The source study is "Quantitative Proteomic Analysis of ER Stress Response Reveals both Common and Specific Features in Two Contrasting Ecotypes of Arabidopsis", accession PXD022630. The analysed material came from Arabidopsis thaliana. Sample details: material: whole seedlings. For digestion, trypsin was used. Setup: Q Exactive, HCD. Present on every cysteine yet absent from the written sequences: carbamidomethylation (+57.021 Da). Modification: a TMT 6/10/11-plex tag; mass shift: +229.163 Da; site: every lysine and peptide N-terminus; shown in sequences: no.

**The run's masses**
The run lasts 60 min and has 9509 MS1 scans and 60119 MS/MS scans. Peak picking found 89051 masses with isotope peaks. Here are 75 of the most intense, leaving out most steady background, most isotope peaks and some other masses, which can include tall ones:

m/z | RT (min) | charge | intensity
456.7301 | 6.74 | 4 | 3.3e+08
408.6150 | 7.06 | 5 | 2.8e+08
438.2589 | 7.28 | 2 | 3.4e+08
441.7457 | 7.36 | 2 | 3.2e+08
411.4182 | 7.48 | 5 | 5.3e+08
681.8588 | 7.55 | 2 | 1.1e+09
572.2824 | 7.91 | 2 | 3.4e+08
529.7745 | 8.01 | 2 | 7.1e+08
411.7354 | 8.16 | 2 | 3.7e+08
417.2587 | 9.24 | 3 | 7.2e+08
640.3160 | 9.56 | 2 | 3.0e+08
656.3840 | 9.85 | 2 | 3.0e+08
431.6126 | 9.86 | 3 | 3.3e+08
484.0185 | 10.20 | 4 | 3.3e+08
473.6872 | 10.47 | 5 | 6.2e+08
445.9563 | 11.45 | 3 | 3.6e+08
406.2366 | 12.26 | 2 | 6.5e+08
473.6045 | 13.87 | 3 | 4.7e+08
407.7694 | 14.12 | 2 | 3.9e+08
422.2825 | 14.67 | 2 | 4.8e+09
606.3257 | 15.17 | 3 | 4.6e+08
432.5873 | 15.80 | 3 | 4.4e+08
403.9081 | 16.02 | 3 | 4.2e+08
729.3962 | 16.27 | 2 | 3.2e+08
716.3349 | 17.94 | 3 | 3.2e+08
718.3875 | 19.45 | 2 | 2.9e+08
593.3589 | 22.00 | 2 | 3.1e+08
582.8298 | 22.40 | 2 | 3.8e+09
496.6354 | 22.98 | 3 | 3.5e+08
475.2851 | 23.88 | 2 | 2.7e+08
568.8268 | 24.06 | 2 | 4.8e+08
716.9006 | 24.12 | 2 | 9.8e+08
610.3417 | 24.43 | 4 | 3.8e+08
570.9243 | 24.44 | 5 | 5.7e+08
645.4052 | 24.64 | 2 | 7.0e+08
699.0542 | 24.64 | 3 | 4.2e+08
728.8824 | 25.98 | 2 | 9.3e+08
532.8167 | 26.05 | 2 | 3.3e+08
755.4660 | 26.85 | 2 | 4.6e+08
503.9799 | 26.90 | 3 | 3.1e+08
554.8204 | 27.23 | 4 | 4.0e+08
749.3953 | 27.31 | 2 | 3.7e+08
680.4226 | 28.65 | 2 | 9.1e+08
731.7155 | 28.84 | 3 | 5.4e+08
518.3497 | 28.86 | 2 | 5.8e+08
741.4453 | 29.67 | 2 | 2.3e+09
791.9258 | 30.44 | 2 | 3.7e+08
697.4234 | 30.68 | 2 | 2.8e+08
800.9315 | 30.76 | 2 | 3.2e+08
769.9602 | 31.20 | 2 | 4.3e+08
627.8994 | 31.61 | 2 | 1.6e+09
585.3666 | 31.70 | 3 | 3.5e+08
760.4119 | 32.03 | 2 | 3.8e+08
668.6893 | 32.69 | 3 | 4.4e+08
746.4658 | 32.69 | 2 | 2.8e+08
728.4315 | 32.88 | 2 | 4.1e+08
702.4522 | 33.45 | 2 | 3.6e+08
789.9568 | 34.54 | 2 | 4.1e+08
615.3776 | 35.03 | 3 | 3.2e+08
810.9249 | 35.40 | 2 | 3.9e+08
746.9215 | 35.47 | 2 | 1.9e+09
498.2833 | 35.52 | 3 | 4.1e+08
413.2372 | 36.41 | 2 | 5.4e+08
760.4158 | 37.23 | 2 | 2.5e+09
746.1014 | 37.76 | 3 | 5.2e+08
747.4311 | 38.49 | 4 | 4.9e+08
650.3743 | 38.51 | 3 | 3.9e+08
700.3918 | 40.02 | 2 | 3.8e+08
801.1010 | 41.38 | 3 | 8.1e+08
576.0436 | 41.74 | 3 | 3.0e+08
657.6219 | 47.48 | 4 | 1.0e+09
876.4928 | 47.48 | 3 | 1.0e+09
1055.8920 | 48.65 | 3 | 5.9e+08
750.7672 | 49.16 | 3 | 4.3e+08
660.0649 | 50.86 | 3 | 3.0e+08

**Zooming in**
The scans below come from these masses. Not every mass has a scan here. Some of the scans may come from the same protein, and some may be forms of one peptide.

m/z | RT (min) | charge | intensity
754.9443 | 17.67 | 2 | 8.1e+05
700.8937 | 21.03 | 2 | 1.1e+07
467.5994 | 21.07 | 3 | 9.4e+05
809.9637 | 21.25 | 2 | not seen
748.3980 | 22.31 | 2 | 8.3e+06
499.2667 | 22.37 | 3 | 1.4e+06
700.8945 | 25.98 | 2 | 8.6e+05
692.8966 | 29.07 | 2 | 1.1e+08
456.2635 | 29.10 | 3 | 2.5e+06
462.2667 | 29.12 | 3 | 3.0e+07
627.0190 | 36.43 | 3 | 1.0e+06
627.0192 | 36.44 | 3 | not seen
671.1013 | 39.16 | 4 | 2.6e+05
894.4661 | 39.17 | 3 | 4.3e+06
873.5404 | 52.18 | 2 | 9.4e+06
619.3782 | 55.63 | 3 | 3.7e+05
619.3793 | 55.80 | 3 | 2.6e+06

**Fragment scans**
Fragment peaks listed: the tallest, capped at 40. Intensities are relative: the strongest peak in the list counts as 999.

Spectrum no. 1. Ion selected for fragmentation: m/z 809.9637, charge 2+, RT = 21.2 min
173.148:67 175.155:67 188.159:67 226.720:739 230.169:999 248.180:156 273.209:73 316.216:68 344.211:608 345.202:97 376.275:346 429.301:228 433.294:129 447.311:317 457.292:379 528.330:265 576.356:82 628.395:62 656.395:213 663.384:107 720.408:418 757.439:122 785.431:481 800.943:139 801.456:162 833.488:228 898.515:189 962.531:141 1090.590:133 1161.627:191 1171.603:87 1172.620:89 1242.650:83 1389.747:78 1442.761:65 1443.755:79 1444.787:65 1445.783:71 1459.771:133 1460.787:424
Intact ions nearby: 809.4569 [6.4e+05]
Peptide call: NIAQEIGSEAK selected as M+1 (0.99)
Source protein: Bet1-like protein At1g29060 (At1g29060, Q8L9S0) (or a close relative)
Marked peaks: 230.169 = intact tag, 316.216 = a(1), 344.211 = b(1), 376.275 = y(1), 429.301 = a(2), 447.311 = y(2), 457.292 = b(2), 528.330 = b(3), 576.356 = y(3), 628.395 = a(4), 656.395 = b(4), 663.384 = y(4), 720.408 = y(5), 757.439 = a(5), 785.431 = b(5), 800.943 = parent-NH3++, 801.456 = parent-NH3++ isotope, 833.488 = y(6), 898.515 = b(6), 962.531 = y(7), 1090.590 = y(8), 1161.627 = y(9), 1171.603 = b(9), 1172.620 = b(9) isotope, 1242.650 = b(10)

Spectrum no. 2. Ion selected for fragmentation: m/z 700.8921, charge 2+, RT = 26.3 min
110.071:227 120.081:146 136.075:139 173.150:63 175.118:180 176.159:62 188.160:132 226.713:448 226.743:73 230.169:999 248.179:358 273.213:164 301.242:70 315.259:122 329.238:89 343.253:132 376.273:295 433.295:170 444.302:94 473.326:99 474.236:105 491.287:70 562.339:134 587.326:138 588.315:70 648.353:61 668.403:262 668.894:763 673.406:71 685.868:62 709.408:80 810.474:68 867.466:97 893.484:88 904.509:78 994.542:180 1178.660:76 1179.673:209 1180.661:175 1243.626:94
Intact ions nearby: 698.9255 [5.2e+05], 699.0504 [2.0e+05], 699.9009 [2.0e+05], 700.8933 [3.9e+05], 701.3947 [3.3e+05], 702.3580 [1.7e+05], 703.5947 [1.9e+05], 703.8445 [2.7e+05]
Peptide call: LTM[+15.9949]TFEGK (0.99)
Source protein: Cytosolic isocitrate dehydrogenase [NADP] (CICDH, Q9SRZ6)
Marked peaks: 120.081 = immonium F, 230.169 = intact tag, 315.259 = a(1), 343.253 = b(1), 376.273 = y(1), 433.295 = y(2), 444.302 = b(2), 562.339 = y(3), 668.894 = parent-CH4SO++, 709.408 = y(4), 893.484 = y(6)-CH4SO, 994.542 = y(7)-CH4SO

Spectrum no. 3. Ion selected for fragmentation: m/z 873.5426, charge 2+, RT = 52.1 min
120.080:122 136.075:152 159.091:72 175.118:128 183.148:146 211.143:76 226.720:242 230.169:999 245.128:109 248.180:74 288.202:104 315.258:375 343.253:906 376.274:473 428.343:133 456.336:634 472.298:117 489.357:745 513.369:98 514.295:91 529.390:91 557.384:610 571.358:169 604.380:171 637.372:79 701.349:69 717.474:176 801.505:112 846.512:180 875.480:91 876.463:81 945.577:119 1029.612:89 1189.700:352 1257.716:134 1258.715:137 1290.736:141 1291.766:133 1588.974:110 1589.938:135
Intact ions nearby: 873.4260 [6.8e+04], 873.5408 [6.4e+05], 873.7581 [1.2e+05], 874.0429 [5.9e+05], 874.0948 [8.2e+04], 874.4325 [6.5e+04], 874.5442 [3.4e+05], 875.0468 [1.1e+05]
Peptide call: LITPFVELDIK (0.99)
Source protein: Cytosolic isocitrate dehydrogenase [NADP] (CICDH, Q9SRZ6)
Marked peaks: 120.080 = immonium F, 230.169 = intact tag, 245.128 = int(PF), 315.258 = a(1), 343.253 = b(1), 376.274 = y(1), 428.343 = a(2), 456.336 = b(2), 489.357 = y(2), 529.390 = a(3), 557.384 = b(3), 604.380 = y(3), 701.349 = int(PFVELD), 717.474 = y(4), 801.505 = b(5), 846.512 = y(5), 945.577 = y(6), 1029.612 = b(7), 1189.700 = y(8), 1257.716 = b(9), 1258.715 = b(9) isotope, 1290.736 = y(9)

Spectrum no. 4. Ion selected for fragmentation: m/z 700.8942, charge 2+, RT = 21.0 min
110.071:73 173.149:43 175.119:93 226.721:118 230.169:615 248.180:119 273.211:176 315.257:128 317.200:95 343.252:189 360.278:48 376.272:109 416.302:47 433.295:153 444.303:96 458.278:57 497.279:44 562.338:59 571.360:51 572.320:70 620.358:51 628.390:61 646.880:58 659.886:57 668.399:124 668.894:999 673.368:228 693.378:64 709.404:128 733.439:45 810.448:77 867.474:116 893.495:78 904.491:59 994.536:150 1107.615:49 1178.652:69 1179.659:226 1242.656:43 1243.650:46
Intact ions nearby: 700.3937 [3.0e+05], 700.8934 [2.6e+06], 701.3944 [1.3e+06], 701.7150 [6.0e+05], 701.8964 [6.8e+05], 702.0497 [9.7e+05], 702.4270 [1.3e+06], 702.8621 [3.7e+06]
The same precursor as scan 2, but 5 min earlier. Recurring here: that scan's b(1), b(2), y(1), y(2), y(3) and y(4).
Peptide call: LTM[+15.9949]TFEGK (0.99)
Source protein: Cytosolic isocitrate dehydrogenase [NADP] (CICDH, Q9SRZ6)
Marked peaks: 230.169 = intact tag, 315.257 = a(1), 343.252 = b(1), 376.272 = y(1), 416.302 = a(2), 433.295 = y(2), 444.303 = b(2), 562.338 = y(3), 628.390 = b(4)-CH4SO, 668.894 = parent-CH4SO++, 709.404 = y(4), 810.448 = y(5), 893.495 = y(6)-CH4SO, 904.491 = b(6)-CH4SO, 994.536 = y(7)-CH4SO

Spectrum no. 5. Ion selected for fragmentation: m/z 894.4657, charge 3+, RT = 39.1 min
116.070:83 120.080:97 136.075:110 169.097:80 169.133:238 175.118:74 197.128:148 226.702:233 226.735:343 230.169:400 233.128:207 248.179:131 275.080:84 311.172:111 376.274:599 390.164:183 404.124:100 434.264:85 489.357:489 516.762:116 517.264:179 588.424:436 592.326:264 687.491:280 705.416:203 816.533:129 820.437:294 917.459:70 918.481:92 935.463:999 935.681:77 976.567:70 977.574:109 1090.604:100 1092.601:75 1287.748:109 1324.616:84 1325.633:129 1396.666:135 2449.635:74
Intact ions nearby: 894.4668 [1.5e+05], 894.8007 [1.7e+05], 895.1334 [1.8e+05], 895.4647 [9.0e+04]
Peptide call: GFTGIDDPYEAPVNCEVVLK (0.99)
Source protein: Adenylyl-sulfate kinase 2, chloroplastic (APK2, O49196)
Marked peaks: 120.080 = immonium F, 136.075 = immonium Y, 169.097 = int(AP), 169.133 = int(PV-CO), 197.128 = int(PV), 230.169 = intact tag, 275.080 = int(NC), 311.172 = int(PVN), 376.274 = y(1), 390.164 = int(PYE), 404.124 = int(NCE), 434.264 = b(2), 489.357 = y(2), 588.424 = y(3), 592.326 = b(4), 687.491 = y(4), 705.416 = b(5), 816.533 = y(5), 820.437 = b(6), 917.459 = b(7)-H2O, 935.463 = b(7), 976.567 = y(6), 1090.604 = y(7), 1324.616 = b(10), 1325.633 = b(10) isotope

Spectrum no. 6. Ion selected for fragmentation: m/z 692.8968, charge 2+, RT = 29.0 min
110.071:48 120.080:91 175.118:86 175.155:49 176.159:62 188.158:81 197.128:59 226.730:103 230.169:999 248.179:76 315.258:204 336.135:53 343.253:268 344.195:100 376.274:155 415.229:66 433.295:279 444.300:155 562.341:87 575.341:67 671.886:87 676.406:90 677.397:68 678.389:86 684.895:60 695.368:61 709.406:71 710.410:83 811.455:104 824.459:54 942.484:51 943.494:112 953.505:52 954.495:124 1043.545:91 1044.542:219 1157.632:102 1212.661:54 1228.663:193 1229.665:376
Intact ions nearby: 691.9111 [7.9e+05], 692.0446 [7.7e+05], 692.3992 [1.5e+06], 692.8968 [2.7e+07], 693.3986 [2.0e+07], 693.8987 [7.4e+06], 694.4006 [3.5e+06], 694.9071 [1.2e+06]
Compared with scan 2, this peptide measures about 15.99 Da lighter. Shared peaks include scan 2's b(1), b(2), y(1), y(2), y(3) and y(4).
Peptide call: LTMTFEGK (0.99)
Source protein: Cytosolic isocitrate dehydrogenase [NADP] (CICDH, Q9SRZ6)
Marked peaks: 120.080 = immonium F, 230.169 = intact tag, 315.258 = a(1), 343.253 = b(1), 376.274 = y(1), 433.295 = y(2), 444.300 = b(2), 562.341 = y(3), 575.341 = b(3), 709.406 = y(4)

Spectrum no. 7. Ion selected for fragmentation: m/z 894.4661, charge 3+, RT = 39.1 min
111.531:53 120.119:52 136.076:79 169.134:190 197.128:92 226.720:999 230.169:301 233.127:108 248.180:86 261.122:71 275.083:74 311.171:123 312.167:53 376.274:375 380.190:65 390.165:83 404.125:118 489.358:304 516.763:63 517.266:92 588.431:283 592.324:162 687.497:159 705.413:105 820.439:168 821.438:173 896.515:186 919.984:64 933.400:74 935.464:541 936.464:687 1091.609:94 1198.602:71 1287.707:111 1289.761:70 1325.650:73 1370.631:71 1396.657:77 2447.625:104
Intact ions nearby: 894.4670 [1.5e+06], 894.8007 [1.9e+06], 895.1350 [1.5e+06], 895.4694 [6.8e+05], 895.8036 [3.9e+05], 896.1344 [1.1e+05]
The same precursor as scan 5 and at about the same time. Shared peaks include that scan's b(4), b(5), b(6), b(7), y(1), y(2), y(3) and y(4).
Peptide call: GFTGIDDPYEAPVNCEVVLK (0.90)
Source protein: Adenylyl-sulfate kinase 2, chloroplastic (APK2, O49196)
Marked peaks: 136.076 = immonium Y, 230.169 = intact tag, 311.171 = int(PVN), 376.274 = y(1), 390.165 = int(PYE), 404.125 = int(NCE), 489.358 = y(2), 588.431 = y(3), 592.324 = b(4), 687.497 = y(4), 705.413 = b(5), 820.439 = b(6), 821.438 = b(6) isotope, 935.464 = b(7)

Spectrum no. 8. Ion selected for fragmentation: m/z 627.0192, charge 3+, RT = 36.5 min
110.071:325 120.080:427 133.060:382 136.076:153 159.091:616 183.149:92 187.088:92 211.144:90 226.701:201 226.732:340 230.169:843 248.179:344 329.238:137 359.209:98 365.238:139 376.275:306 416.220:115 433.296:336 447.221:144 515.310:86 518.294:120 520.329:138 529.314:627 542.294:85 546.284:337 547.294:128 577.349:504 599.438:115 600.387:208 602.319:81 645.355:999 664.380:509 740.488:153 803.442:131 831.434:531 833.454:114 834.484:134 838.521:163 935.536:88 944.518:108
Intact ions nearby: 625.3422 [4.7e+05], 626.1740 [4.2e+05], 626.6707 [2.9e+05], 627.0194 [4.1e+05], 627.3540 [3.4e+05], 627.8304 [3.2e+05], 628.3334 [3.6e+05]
Peptide call: GCVVWITGLSGSGK (0.99)
Source protein: Adenylyl-sulfate kinase 2, chloroplastic (APK2, O49196) (or a close relative)
Marked peaks: 159.091 = immonium W, 230.169 = intact tag, 376.275 = y(1), 433.296 = y(2), 447.221 = b(2), 518.294 = a(3), 520.329 = y(3), 546.284 = b(3), 547.294 = b(3) isotope, 577.349 = y(4), 645.355 = b(4), 664.380 = y(5), 803.442 = a(5), 831.434 = b(5), 834.484 = y(7), 935.536 = y(8), 944.518 = b(6)

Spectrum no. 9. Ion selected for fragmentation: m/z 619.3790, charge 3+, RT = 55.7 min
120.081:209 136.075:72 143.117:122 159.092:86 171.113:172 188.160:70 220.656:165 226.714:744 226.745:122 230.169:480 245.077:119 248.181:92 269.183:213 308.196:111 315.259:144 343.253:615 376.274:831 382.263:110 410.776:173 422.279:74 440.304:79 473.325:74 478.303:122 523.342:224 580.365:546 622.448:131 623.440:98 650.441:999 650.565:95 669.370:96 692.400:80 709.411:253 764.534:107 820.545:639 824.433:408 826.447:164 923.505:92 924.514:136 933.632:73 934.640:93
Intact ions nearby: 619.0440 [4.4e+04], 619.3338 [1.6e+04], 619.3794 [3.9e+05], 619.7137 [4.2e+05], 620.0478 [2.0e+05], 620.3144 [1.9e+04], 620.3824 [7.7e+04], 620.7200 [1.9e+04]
Peptide call: IPPIIGLVDEGFK (0.99)
Source protein: Alkaline-phosphatase-like family protein (At4g29680, Q9SU83)
Marked peaks: 120.081 = immonium F, 143.117 = int(IG-CO), 171.113 = int(IG), 230.169 = intact tag, 245.077 = int(DE), 308.196 = int(PPI), 315.259 = a(1), 343.253 = b(1), 376.274 = y(1), 440.304 = b(2), 478.303 = int(PPIIG), 523.342 = y(2), 580.365 = y(3), 622.448 = a(4), 650.441 = b(4), 709.411 = y(4), 820.545 = b(6), 824.433 = y(5), 923.505 = y(6), 933.632 = b(7)

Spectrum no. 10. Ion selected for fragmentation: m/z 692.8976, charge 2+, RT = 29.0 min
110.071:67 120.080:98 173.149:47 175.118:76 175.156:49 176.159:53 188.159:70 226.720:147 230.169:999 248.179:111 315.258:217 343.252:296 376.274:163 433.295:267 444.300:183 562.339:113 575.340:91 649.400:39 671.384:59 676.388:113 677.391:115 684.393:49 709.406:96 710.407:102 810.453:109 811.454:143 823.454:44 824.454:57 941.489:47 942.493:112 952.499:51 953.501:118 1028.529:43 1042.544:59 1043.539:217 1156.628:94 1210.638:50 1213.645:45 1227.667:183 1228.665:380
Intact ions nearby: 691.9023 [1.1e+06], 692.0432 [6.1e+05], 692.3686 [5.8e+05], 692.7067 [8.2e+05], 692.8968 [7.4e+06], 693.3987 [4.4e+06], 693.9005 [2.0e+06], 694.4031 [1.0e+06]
Same precursor as scan 6 and at about the same time. Recurring here: scan 6's b(1), b(2), b(3), y(1), y(2), y(3) and y(4).
Peptide call: LTMTFEGK (0.99)
Source protein: Cytosolic isocitrate dehydrogenase [NADP] (CICDH, Q9SRZ6)
Marked peaks: 120.080 = immonium F, 230.169 = intact tag, 315.258 = a(1), 343.252 = b(1), 376.274 = y(1), 433.295 = y(2), 444.300 = b(2), 562.339 = y(3), 575.340 = b(3), 676.388 = b(4), 709.406 = y(4), 810.453 = y(5), 823.454 = b(5), 941.489 = y(6), 952.499 = b(6), 1042.544 = y(7)

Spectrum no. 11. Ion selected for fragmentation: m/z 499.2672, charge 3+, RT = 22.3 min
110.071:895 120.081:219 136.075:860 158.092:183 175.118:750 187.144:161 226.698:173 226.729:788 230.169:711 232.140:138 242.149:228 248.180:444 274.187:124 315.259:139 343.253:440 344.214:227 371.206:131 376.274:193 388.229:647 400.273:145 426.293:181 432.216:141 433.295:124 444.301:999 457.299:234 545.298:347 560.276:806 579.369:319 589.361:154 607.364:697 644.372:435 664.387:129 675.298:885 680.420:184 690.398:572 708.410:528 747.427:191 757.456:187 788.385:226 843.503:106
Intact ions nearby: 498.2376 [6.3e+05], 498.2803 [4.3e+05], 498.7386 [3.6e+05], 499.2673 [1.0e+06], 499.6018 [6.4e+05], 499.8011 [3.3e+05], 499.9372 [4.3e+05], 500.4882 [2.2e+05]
Peptide call: LTYTLDGDNVR (0.99)
Source protein: Adenylyl-sulfate kinase 2, chloroplastic (APK2, O49196)
Marked peaks: 136.075 = immonium Y, 158.092 = y(1)-NH3, 175.118 = y(1), 230.169 = intact tag, 274.187 = y(2), 315.259 = a(1), 343.253 = b(1), 371.206 = y(3)-NH3, 388.229 = y(3), 426.293 = b(2)-H2O, 444.301 = b(2), 560.276 = y(5), 579.369 = a(3), 607.364 = b(3), 675.298 = y(6), 680.420 = a(4), 690.398 = b(4)-H2O, 708.410 = b(4), 788.385 = y(7)

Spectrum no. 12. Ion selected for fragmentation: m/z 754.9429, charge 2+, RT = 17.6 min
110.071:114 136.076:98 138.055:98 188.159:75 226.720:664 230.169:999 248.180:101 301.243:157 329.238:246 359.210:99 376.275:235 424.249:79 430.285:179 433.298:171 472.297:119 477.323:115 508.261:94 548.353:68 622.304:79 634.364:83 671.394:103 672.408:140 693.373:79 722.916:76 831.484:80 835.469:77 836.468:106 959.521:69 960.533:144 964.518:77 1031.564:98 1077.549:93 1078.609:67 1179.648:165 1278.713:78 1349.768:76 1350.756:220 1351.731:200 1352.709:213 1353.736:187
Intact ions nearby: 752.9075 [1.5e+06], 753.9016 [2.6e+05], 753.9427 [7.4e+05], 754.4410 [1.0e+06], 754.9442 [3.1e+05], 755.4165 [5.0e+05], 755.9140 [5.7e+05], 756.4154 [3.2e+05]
Peptide call: VTIESAEATK selected as M+2 (0.99)
Source protein: Cytosolic isocitrate dehydrogenase [NADP] (CICDH, Q9SRZ6)
Marked peaks: 230.169 = intact tag, 301.243 = a(1), 329.238 = b(1), 376.275 = y(1), 430.285 = b(2), 477.323 = y(2), 548.353 = y(3), 672.408 = b(4), 835.469 = y(6), 836.468 = y(6) isotope, 959.521 = b(7), 960.533 = b(7) isotope, 964.518 = y(7)

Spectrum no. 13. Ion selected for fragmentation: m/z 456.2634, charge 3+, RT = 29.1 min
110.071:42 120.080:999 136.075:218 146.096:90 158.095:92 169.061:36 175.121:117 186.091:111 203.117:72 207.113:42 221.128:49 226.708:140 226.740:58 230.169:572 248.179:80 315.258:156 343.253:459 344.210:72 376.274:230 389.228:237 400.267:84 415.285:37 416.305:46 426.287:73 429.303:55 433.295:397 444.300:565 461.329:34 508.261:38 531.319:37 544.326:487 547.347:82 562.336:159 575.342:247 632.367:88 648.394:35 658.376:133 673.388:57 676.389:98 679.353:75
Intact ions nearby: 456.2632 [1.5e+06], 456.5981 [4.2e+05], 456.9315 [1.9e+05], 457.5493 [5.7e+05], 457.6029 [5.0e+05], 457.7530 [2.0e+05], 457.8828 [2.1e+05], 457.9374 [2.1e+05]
Peptide call: LTMT[-18.0106]FEGK (0.45); else LTMTFE[-18.0106]GK (0.40); else none of these (0.15)
The fragments leave the site open.
Source protein: Cytosolic isocitrate dehydrogenase [NADP] (CICDH, Q9SRZ6)
Marked peaks (top candidate): 120.080 = immonium F, 230.169 = intact tag, 315.258 = a(1), 343.253 = b(1), 376.274 = y(1), 415.285 = y(2)-H2O, 416.305 = a(2), 426.287 = b(2)-H2O, 433.295 = y(2), 444.300 = b(2), 544.326 = y(3)-H2O, 547.347 = a(3), 562.336 = y(3), 575.342 = b(3), 658.376 = b(4)

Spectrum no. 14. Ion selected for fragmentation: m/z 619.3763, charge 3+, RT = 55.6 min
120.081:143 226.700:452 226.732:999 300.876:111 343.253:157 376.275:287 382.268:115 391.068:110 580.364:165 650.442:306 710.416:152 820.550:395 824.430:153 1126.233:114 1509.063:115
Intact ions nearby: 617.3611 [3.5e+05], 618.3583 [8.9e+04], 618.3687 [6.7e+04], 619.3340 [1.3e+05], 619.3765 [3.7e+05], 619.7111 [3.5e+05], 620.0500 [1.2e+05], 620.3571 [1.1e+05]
The same precursor as scan 9 and at about the same time. Shared peaks include that scan's b(1), b(4), b(6), y(1), y(3) and y(5).
Peptide call: IPPIIGLVDEGFK (0.99)
Source protein: Alkaline-phosphatase-like family protein (At4g29680, Q9SU83)
Marked peaks: 120.081 = immonium F, 343.253 = b(1), 376.275 = y(1), 580.364 = y(3), 650.442 = b(4), 820.550 = b(6), 824.430 = y(5)

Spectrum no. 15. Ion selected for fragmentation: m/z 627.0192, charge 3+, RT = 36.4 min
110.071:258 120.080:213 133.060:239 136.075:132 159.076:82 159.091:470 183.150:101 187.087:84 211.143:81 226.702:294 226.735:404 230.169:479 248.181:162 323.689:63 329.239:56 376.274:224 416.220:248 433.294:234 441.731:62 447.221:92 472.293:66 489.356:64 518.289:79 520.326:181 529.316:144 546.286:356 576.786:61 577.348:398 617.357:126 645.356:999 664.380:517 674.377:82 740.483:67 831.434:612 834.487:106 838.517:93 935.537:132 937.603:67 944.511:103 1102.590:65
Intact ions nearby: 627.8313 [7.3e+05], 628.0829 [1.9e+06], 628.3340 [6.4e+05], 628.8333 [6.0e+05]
Same precursor as scan 8 and at about the same time. Shared peaks include that scan's b(6), y(1), y(2), y(3), y(4), y(5), y(7) and y(8).
Peptide call: GCVVWITGLSGSGK (0.99)
Source protein: Adenylyl-sulfate kinase 2, chloroplastic (APK2, O49196) (or a close relative)
Marked peaks: 159.076 = int(TG), 159.091 = immonium W, 230.169 = intact tag, 323.689 = y(5)-H2O++, 376.274 = y(1), 433.294 = y(2), 447.221 = b(2), 518.289 = a(3), 520.326 = y(3), 546.286 = b(3), 577.348 = y(4), 617.357 = a(4), 645.356 = b(4), 664.380 = y(5), 831.434 = b(5), 834.487 = y(7), 935.537 = y(8), 944.511 = b(6), 1102.590 = b(8)

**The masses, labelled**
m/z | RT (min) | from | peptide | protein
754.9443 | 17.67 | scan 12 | VTIESAEATK selected as M+2 | CICDH
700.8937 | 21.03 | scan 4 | LTM[+15.9949]TFEGK | CICDH
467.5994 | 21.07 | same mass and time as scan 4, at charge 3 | LTM[+15.9949]TFEGK | CICDH
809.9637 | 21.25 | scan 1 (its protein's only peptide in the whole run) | NIAQEIGSEAK selected as M+1 | At1g29060 (or a close relative) (rests on one peptide)
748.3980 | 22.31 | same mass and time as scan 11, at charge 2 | LTYTLDGDNVR | APK2
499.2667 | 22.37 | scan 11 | LTYTLDGDNVR | APK2
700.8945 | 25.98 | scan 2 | LTM[+15.9949]TFEGK | CICDH
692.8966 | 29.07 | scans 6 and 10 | LTMTFEGK | CICDH
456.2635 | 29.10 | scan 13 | LTMT[-18.0106]FEGK (site uncertain) | CICDH
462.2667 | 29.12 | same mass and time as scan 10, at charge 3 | LTMTFEGK | CICDH
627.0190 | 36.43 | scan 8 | GCVVWITGLSGSGK | APK2 (or a close relative)
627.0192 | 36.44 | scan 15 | GCVVWITGLSGSGK | APK2 (or a close relative)
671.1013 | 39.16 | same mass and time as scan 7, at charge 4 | GFTGIDDPYEAPVNCEVVLK | APK2
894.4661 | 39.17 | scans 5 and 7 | GFTGIDDPYEAPVNCEVVLK | APK2
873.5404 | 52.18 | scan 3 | LITPFVELDIK | CICDH
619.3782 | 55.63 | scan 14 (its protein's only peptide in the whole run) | IPPIIGLVDEGFK | Alkaline-phosphatase-like family protein (Q9SU83) (rests on one peptide)
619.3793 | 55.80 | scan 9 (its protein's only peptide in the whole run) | IPPIIGLVDEGFK | Alkaline-phosphatase-like family protein (Q9SU83) (rests on one peptide)

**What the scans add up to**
- Scans 2, 3, 4, 6, 10, 12 and 13: 3 peptides of Cytosolic isocitrate dehydrogenase [NADP] (CICDH, Q9SRZ6). These scans cover residues 32-42, 58-67 and 154-161 of its 410 residues.
- Scans 5, 7, 8, 11 and 15: 3 peptides of Adenylyl-sulfate kinase 2, chloroplastic (APK2, O49196). These scans cover residues 115-128, 145-155 and 245-264 of its 293 residues. 1 of the peptides could also come from a close relative.